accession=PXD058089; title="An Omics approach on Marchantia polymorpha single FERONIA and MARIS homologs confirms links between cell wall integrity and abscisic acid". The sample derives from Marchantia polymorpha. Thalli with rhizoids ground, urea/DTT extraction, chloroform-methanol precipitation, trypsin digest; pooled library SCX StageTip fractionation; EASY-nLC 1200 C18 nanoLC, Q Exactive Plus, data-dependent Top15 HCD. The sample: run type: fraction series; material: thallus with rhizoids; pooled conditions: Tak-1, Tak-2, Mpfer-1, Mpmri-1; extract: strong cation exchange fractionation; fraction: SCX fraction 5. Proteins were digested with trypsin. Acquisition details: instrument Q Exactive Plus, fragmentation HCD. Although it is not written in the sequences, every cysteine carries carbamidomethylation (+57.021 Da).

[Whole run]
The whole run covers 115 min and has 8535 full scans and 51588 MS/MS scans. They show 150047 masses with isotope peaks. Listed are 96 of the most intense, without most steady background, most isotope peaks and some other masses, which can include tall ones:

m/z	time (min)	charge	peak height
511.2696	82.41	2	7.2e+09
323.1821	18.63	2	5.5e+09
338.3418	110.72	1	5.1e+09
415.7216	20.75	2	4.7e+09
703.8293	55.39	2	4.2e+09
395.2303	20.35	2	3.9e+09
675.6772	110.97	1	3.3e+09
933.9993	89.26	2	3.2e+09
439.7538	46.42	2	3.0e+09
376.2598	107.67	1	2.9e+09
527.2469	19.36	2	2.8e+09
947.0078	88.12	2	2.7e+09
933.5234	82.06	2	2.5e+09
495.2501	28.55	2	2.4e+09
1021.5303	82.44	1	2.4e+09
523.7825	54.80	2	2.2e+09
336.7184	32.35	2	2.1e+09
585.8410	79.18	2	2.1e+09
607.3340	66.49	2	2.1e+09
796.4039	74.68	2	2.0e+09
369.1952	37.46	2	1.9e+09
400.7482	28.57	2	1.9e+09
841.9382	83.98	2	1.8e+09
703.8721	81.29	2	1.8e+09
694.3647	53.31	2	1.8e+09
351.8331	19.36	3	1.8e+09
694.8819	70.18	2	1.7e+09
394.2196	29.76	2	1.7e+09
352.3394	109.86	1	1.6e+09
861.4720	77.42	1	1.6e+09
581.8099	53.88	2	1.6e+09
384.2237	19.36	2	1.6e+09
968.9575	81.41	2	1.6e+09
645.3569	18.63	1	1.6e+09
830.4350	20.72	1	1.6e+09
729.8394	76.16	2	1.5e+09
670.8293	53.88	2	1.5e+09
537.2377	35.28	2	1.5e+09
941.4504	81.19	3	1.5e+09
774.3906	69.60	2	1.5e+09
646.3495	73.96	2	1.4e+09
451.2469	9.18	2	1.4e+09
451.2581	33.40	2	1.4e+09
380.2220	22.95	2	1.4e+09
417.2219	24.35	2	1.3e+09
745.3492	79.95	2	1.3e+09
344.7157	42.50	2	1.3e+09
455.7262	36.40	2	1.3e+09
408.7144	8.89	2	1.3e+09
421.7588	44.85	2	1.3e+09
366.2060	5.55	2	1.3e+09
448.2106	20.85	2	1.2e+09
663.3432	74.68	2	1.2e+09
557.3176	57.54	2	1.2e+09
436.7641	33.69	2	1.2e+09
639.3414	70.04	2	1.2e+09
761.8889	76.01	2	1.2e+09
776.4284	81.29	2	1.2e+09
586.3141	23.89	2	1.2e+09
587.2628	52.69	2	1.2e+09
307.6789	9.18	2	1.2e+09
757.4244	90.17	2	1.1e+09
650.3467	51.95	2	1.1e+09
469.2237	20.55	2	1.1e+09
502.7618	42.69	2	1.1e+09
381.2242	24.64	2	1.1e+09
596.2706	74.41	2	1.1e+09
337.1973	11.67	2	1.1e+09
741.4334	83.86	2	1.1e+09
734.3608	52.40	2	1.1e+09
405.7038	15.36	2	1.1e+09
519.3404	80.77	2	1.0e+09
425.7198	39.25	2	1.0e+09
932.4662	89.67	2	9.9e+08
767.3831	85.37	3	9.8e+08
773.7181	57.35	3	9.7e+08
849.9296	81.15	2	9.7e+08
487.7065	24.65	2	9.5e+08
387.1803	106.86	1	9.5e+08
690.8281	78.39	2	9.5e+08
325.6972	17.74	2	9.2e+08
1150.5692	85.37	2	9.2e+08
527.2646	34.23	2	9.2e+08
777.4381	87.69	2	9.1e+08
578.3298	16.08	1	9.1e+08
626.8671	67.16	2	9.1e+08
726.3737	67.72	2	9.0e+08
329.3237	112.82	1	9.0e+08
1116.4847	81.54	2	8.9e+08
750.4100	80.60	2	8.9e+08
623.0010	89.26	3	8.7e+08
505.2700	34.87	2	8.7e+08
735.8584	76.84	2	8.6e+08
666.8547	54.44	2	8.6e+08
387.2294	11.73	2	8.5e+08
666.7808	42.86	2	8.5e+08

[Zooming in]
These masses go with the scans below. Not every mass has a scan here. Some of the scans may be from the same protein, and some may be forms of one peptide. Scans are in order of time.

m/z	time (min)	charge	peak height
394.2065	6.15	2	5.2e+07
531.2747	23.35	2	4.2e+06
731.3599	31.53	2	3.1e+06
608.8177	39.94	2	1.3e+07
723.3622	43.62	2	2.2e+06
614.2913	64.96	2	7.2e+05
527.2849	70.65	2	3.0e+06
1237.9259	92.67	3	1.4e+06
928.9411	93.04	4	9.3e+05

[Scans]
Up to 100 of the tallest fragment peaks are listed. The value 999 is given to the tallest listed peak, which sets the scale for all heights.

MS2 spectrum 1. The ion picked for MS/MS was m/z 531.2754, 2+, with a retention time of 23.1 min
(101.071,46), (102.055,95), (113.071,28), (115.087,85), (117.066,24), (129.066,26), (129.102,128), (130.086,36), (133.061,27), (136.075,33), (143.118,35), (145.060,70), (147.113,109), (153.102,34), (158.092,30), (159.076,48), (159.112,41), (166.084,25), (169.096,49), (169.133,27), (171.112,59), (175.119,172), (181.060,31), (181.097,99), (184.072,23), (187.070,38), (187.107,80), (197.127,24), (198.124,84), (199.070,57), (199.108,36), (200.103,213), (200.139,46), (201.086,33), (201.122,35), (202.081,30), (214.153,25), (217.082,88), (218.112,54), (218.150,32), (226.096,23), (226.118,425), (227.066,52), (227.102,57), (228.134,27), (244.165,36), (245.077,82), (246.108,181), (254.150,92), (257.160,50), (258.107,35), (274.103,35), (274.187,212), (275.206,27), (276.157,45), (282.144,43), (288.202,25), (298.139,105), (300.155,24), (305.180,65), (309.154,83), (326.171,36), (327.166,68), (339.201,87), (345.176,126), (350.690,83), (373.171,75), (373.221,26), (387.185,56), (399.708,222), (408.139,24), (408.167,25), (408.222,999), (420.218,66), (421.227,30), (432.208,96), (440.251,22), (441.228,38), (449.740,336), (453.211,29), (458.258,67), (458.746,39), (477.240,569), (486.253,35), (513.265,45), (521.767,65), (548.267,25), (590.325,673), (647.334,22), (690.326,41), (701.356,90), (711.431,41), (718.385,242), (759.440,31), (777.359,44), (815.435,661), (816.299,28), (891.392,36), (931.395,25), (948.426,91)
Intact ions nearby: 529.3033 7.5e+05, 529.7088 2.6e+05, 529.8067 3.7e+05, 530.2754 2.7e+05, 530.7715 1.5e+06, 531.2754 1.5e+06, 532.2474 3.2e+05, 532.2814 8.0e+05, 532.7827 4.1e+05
Annotation: y1 +R at 175.119 | y4 +GTS at 420.218 | y5 +G at 477.240 | y6 +L at 590.325 | y7 +Q at 718.385 | y8 +P at 815.435 | y8^2+ at 408.222 | y9^2+ +T at 458.746 | b2 +SG at 145.060 | b3 +T at 246.108 | y1-NH3 at 158.092 | y7-NH3 at 701.356 | y7-H2O^2+ at 350.690 | y8-NH3^2+ at 399.708 | y9-H2O^2+ at 449.740 | b5-H2O at 453.211 | a2 at 117.066 | a3 at 218.112 | precursor-H2O^2+ at 521.767 | int. LG-CO at 143.118 | int. GT at 159.076 | int. LG at 171.112 | int. TP-H2O at 181.097 | int. PQ-CO at 198.124 | int. TP at 199.108 | int. PQ at 226.118 | int. LGG at 228.134 | int. TPQ-H2O at 309.154 | int. TPQ at 327.166 | int. PQL at 339.201 | int. TPQL at 440.251 | immonium Q at 101.071
Best hit: SGTPQLGGTSR at M+1
Probability correct: 99%
Source protein: Conserved oligomeric Golgi complex subunit 5 (AXG93_2145s1930, A0A176VZR9)

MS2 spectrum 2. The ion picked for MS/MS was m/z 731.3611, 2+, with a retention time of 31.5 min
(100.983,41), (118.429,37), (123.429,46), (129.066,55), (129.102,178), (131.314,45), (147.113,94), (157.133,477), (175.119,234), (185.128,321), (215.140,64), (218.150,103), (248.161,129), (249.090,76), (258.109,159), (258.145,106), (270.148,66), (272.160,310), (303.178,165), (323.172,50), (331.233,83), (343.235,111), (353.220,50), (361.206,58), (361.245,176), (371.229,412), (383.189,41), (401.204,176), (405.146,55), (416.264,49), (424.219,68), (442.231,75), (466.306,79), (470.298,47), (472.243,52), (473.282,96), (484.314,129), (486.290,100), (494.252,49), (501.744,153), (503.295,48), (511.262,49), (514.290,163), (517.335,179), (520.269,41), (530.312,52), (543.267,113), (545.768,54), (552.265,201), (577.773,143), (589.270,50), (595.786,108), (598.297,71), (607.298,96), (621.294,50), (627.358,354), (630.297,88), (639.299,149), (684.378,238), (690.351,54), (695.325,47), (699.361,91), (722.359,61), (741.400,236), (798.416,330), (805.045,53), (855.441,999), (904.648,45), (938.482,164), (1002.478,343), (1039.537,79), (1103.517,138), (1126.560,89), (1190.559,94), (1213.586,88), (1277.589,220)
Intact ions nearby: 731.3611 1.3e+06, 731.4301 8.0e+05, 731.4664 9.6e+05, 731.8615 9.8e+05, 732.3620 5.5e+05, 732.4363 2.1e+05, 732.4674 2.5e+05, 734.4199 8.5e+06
Annotation: y1 +R at 175.119 | y2 +Q at 303.178 | y3 +I at 416.264 | y4 +G at 473.282 | y6 +PG at 627.358 | y7 +G at 684.378 | y8 +G at 741.400 | y9 +G at 798.416 | y10 +G at 855.441 | y11 +M(ox) at 1002.478 | y11^2+ at 501.744 | y12 +T at 1103.517 | y12^2+ at 552.265 | y13 +S at 1190.559 | y13^2+ at 595.786 | y14 +S at 1277.589 | y14^2+ at 639.299 | b2 +AI at 185.128 | b3 +S at 272.160 | y11-CH4SO at 938.482 | y12-CH4SO^2+ at 520.269 | y12-H2O^2+ at 543.267 | y13-CH4SO at 1126.560 | y14-CH4SO at 1213.586 | y14-CH4SO^2+ at 607.298 | y14-H2O^2+ at 630.297 | b5-H2O at 442.231 | b6-H2O at 589.270 | a2 at 157.133 | precursor-CH4SO^2+ at 699.361 | precursor-H2O^2+ at 722.359 | int. TM(ox) at 249.090
Best hit: AISSTM(ox)GGGGPGGIQR
Probability correct: 99%
Source protein: Conserved oligomeric Golgi complex subunit 5 (AXG93_2145s1930, A0A176VZR9)

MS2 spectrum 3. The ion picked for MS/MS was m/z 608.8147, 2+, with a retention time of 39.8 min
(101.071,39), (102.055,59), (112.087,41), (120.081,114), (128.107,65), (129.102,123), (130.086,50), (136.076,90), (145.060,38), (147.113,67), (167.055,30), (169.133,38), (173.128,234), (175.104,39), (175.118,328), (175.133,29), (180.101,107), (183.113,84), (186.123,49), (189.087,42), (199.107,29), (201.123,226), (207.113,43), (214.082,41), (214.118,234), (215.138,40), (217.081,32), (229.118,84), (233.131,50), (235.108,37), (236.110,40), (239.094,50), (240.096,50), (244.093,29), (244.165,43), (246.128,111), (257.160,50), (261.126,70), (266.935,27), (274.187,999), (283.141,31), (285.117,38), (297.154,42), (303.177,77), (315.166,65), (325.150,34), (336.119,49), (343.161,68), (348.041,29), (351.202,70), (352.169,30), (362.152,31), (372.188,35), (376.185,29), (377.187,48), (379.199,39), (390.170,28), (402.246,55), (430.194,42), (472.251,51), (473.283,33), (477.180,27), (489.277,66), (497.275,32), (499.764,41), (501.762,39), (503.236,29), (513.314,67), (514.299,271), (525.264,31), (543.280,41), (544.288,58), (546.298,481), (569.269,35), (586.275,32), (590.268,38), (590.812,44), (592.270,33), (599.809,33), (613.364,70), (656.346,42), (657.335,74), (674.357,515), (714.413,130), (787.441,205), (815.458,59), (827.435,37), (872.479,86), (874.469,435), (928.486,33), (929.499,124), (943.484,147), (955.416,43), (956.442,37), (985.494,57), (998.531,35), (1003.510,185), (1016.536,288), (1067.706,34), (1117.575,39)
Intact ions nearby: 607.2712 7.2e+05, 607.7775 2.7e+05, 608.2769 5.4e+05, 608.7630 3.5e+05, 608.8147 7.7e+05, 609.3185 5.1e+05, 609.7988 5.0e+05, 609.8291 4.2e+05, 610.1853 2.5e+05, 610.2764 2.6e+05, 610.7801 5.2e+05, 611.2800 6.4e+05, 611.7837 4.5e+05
Annotation: y1 +R at 175.118 | y2 +Q at 303.177 | y3 +V at 402.246 | y4 +S at 489.277 | y5 +G at 546.298 | y6 +Q at 674.357 | y7 +L at 787.441 | y8 +S at 874.469 | y9 +E at 1003.510 | b3 +GGV at 214.118 | b4 +E at 343.161 | b5 +S at 430.194 | b6 +L at 543.280 | y4-NH3 at 472.251 | y6-H2O at 656.346 | y6-NH3 at 657.335 | b4-H2O at 325.150 | b6-H2O at 525.264 | a3 at 186.123 | a4 at 315.166 | precursor-H2O^2+ at 599.809 | int. QGSV at 372.188 | immonium Q at 101.071 | immonium E at 102.055 | immonium R-NH3 at 112.087
Best hit: GGVESLQGSVQR
Probability correct: 90%
Source protein: Conserved oligomeric Golgi complex subunit 5 (AXG93_2145s1930, A0A176VZR9)

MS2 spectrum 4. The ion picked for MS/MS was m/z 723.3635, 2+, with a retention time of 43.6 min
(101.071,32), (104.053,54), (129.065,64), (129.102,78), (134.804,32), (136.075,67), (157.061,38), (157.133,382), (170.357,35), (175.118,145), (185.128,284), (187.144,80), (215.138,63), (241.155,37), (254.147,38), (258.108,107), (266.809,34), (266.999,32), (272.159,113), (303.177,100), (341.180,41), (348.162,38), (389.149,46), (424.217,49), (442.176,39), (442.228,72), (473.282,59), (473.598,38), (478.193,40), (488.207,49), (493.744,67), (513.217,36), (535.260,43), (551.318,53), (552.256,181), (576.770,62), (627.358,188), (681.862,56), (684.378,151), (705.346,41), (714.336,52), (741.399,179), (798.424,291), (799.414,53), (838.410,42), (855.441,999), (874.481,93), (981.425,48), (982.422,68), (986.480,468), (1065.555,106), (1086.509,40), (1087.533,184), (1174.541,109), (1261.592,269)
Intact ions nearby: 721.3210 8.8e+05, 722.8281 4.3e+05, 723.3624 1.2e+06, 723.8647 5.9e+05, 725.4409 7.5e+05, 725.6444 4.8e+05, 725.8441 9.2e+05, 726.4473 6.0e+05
Against scan 2, the neutral mass is about 16.00 Da lighter. Shared peaks include scan 2's y1, y2, y4, y6, y7, y8, y9 and y10. Shifted by that mass, divided by the ion's charge: scan 2's y11 to 986.480, y11^2+ to 493.744, y12 to 1087.533, y14 to 1261.592.
Annotation: y1 +R at 175.118 | y2 +Q at 303.177 | y4 +GI at 473.282 | y6 +PG at 627.358 | y7 +G at 684.378 | y8 +G at 741.399 | y9 +G at 798.424 | y10 +G at 855.441 | y11 +M at 986.480 | y11^2+ at 493.744 | y12 +T at 1087.533 | y14 +SS at 1261.592 | b2 +AI at 185.128 | b3 +S at 272.159 | y10-NH3 at 838.410 | y12-H2O^2+ at 535.260 | b3-H2O at 254.147 | b4-H2O at 341.180 | b5-H2O at 442.228 | a2 at 157.133 | immonium Q at 101.071 | immonium M at 104.053
Best hit: AISSTMGGGGPGGIQR
Probability correct: 99%
Source protein: Conserved oligomeric Golgi complex subunit 5 (AXG93_2145s1930, A0A176VZR9)

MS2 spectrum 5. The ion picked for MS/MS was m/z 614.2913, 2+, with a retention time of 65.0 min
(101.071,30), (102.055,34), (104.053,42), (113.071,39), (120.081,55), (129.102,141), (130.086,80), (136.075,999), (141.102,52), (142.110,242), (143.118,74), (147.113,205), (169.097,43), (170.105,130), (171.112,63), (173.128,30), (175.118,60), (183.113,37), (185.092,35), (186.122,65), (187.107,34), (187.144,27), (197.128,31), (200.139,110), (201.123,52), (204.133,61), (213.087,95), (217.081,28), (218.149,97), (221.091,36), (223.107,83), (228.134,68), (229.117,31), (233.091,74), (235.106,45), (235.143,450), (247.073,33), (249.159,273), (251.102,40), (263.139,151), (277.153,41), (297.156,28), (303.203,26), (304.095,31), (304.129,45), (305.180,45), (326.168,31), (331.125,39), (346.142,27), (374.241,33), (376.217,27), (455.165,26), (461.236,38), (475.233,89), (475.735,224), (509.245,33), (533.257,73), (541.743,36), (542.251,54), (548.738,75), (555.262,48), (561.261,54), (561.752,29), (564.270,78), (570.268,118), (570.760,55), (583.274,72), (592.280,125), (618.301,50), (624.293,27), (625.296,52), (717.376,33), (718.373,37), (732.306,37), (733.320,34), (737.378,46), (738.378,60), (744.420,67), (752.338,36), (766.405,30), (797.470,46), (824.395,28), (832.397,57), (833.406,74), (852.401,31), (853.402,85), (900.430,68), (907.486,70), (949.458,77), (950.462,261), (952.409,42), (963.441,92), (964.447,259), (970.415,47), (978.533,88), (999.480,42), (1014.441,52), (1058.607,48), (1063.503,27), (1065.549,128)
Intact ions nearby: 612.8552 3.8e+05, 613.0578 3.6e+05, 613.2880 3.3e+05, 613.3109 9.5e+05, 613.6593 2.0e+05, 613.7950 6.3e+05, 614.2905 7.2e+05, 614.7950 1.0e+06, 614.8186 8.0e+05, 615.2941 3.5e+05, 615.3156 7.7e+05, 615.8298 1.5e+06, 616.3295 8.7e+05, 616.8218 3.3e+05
Annotation: y1 +K at 147.113 | y2 +G at 204.133 | y3 +V at 303.203 | y4 +A at 374.241 | y6 +ED at 618.301 | y7 +V at 717.376 | y8 +D at 832.397 | y9 +M at 963.441 | b2 +YV at 263.139 | y1-H2O at 129.102 | y1-NH3 at 130.086 | y2-H2O at 186.122 | y2-NH3 at 187.107 | a2 at 235.143 | int. AVG at 228.134 | int. VMD at 346.142 | immonium E at 102.055 | immonium M at 104.053 | immonium Y at 136.075 | y7 iso1 at 718.373 | y8 iso1 at 833.406 | y9 iso1 at 964.447
Best hit: YVMDVEDAVGK at M+2
Probability correct: 90%
Source protein: tRNA-binding domain-containing protein (AXG93_1054s1430, A0A176WMH6)

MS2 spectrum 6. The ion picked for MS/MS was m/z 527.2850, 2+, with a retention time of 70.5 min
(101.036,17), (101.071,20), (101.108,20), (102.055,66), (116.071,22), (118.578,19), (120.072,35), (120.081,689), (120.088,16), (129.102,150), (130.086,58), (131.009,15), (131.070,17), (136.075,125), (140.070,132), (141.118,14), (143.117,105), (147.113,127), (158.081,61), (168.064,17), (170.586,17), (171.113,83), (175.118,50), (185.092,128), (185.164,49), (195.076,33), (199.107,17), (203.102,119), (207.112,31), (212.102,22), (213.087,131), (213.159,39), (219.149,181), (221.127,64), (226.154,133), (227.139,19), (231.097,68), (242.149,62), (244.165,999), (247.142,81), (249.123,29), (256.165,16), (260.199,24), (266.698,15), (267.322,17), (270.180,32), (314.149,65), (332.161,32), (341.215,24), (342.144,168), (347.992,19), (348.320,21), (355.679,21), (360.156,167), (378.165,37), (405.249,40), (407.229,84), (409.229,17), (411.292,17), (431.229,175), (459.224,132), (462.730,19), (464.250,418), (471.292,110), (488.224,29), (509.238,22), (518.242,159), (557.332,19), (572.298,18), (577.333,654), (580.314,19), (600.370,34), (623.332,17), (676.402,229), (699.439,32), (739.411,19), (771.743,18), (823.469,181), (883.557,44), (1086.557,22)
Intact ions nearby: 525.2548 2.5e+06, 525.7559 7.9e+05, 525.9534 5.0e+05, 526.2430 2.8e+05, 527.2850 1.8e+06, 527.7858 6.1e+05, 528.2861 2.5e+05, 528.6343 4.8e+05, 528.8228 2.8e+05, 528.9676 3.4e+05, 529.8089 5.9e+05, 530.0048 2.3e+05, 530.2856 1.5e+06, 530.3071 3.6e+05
Annotation: y1 +K at 147.113 | y2 +P at 244.165 | y3 +Y at 407.229 | y4 +G at 464.250 | y5 +L at 577.333 | y6 +V at 676.402 | y7 +F at 823.469 | b2 +ET at 231.097 | b3 +F at 378.165 | y1-H2O at 129.102 | y1-NH3 at 130.086 | y2-H2O at 226.154 | y2-NH3 at 227.139 | b2-H2O at 213.087 | b3-H2O at 360.156 | b4-H2O at 459.224 | a1 at 102.055 | a2 at 203.102 | int. LG-CO at 143.117 | int. LG at 171.113 | int. VL-CO at 185.164 | int. VL at 213.159 | int. FV-CO at 219.149 | int. TF-CO at 221.127 | int. FV at 247.142 | int. TF at 249.123 | int. VLG at 270.180 | int. LGYP at 431.229 | immonium K at 101.108 | immonium F at 120.081 | immonium Y at 136.075
Best hit: ETFVLGYPK
Probability correct: 99%
Source protein: Conserved oligomeric Golgi complex subunit 5 (AXG93_2145s1930, A0A176VZR9)

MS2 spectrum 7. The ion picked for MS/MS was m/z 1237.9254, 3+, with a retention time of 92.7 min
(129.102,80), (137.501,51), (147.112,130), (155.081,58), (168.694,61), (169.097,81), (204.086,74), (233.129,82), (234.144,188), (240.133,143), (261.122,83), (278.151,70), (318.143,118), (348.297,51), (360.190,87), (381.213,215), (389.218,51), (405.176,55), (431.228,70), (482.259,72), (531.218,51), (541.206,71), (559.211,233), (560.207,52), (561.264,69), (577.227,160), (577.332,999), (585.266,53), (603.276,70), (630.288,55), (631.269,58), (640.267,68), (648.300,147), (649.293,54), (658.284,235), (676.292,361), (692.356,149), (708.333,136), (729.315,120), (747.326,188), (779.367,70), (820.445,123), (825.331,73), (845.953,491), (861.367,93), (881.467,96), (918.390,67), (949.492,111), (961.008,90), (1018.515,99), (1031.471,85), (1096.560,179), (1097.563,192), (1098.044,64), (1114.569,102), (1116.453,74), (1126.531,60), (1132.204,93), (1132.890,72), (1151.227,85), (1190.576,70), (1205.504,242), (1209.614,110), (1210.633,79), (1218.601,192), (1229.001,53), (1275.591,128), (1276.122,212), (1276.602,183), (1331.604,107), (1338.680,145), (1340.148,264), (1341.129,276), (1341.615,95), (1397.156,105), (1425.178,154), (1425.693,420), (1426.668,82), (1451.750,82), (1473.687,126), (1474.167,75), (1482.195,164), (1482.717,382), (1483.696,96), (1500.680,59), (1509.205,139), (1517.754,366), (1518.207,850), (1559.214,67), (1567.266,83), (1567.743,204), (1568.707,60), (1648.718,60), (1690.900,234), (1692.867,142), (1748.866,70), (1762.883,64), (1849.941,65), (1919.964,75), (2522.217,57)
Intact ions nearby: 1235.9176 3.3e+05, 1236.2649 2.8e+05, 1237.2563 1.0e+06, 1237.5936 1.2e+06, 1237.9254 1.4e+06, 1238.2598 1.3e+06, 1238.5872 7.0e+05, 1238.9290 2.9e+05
Annotation: y1 +K at 147.112 | y2 +S at 234.144 | y3 +F at 381.213 | y5 +PV at 577.332 | y6 +D at 692.356 | y7 +K at 820.445 | y8 +E at 949.492 | y9 +F at 1096.560 | y11 +EL at 1338.680 | y12 +L at 1451.750 | y15 +PAA at 1690.900 | y15^2+ at 845.953 | y16^2+ +A at 881.467 | y24^2+ at 1218.601 | y25^2+ +N(deam) at 1276.122 | y27^2+ +IE at 1397.156 | y28^2+ +G at 1425.693 | y29^2+ +N at 1482.717 | y30^2+ +A at 1518.207 | y31^2+ +V at 1567.743 | b6 at 577.227 | b7 +V at 676.292 | b8 +A at 747.326 | b9 +N at 861.367 | b10 +G at 918.390 | b11 +I at 1031.471 | y1-H2O at 129.102 | y26-H2O^2+ at 1331.604 | y29-H2O^2+ at 1473.687 | y29-NH3^2+ at 1474.167 | y30-H2O^2+ at 1509.205 | b6-H2O at 559.211 | b7-H2O at 658.284 | b8-H2O at 729.315 | b32-NH3^2+ at 1559.214 | a7 at 648.300 | int. GP at 155.081 | int. AP at 169.097 | int. PY-CO at 233.129 | int. APA at 240.133 | int. PY at 261.122 | int. GPY at 318.143 | int. PYV at 360.190 | int. SGPY at 405.176 | int. PYVA at 431.228 | int. PAALE at 482.259 | y9 iso1 at 1097.563
Best hit: DGSGPYVANGIEN(deam)GGESADASAPAALELFEKDPVFSK at M+1
Probability correct: 60%
Other possibilities: DGSGPYVANGIENGGESADASAPAALELFEKDPVFSK at M+2 (25%)
The extra dalton could be deamidation or an isotope peak.
Source protein: Conserved oligomeric Golgi complex subunit 5 (AXG93_2145s1930, A0A176VZR9)

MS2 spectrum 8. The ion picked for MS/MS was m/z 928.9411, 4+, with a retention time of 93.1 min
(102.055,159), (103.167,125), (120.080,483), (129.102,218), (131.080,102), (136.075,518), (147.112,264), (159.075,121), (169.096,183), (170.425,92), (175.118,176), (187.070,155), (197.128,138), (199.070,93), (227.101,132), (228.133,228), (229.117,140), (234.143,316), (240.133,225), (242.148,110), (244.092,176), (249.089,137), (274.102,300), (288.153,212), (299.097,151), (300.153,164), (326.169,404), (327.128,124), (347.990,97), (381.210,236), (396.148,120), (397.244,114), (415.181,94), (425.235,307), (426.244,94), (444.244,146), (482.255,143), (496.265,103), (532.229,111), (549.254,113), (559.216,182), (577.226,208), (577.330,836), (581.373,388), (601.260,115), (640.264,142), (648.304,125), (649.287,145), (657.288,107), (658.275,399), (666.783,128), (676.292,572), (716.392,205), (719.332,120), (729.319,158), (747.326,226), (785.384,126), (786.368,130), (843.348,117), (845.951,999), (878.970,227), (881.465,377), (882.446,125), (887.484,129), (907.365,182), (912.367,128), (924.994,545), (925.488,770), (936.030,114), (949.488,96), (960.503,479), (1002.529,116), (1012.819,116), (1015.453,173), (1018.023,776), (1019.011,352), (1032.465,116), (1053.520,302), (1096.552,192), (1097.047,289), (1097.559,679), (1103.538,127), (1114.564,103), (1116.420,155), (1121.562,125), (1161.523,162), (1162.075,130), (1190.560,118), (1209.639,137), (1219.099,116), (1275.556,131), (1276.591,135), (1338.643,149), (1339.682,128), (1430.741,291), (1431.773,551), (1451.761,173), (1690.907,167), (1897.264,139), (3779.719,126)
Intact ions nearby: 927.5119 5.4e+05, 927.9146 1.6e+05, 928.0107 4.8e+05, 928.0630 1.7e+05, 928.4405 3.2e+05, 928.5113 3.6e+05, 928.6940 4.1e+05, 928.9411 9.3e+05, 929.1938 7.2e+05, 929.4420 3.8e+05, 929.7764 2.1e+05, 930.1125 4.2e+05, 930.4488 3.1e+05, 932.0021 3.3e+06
Annotation: y1 +K at 147.112 | y2 +S at 234.143 | y3 +F at 381.210 | y5 +PV at 577.330 | y8 +EKD at 949.488 | y9 +F at 1096.552 | y10 +L at 1209.639 | y12 +LE at 1451.761 | y15 +PAA at 1690.907 | y15^2+ at 845.951 | y16^2+ +A at 881.465 | y17^2+ +S at 924.994 | y18^2+ +A at 960.503 | y19^2+ +D at 1018.023 | y20^2+ +A at 1053.520 | y21^2+ +S at 1097.047 | b6 at 577.226 | b7 +V at 676.292 | b8 +A at 747.326 | b11 +N(deam)GI at 1032.465 | b12 +E at 1161.523 | b13 +N at 1275.556 | y1-H2O at 129.102 | b4-H2O at 299.097 | b5-H2O at 396.148 | b6-H2O at 559.216 | b7-H2O at 658.275 | b8-H2O at 729.319 | b11-NH3 at 1015.453 | a8 at 719.332 | int. SA-CO at 131.080 | int. SA at 159.075 | int. AP at 169.096 | int. AN(deam) at 187.070 | int. PV at 197.128 | int. APA at 240.133 | int. EN at 244.092 | int. GES at 274.102 | int. GIE at 300.153 | int. N(deam)GIE at 415.181 | int. PAALE at 482.255 | immonium E at 102.055 | immonium F at 120.080 | immonium Y at 136.075 | y17^2+ iso1 at 925.488 | y9 iso1 at 1097.559
Best hit: DGSGPYVAN(deam)GIENGGESADASAPAALELFEKDPVFSK at M+2
Probability correct: 55%
Other possibilities: DGSGPYVANGIEN(deam)GGESADASAPAALELFEKDPVFSK at M+2 (30%)
Source protein: Conserved oligomeric Golgi complex subunit 5 (AXG93_2145s1930, A0A176VZR9)

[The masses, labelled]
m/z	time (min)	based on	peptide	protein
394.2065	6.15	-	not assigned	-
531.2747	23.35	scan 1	SGTPQLGGTSR at M+1	Conserved oligomeric Golgi complex subunit 5 (A0A176VZR9)
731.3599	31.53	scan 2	AISSTM(ox)GGGGPGGIQR	Conserved oligomeric Golgi complex subunit 5 (A0A176VZR9)
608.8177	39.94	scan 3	GGVESLQGSVQR	Conserved oligomeric Golgi complex subunit 5 (A0A176VZR9)
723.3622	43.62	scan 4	AISSTMGGGGPGGIQR	Conserved oligomeric Golgi complex subunit 5 (A0A176VZR9)
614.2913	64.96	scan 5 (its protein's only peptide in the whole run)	YVMDVEDAVGK at M+2	tRNA-binding domain-containing protein (A0A176WMH6) (rests on one peptide)
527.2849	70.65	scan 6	ETFVLGYPK	Conserved oligomeric Golgi complex subunit 5 (A0A176VZR9)
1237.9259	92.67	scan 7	DGSGPYVANGIEN(deam)GGESADASAPAALELFEKDPVFSK at M+1 (uncertain)	Conserved oligomeric Golgi complex subunit 5 (A0A176VZR9)
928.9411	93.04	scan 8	DGSGPYVAN(deam)GIENGGESADASAPAALELFEKDPVFSK at M+2 (uncertain)	Conserved oligomeric Golgi complex subunit 5 (A0A176VZR9)

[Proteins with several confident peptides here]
- Scans 1, 2, 3, 4, 6, 7 and 8: 5 peptides of Conserved oligomeric Golgi complex subunit 5 (AXG93_2145s1930, A0A176VZR9). These scans cover residues 42-78, 147-158, 312-338 and 420-428 of its 958 residues.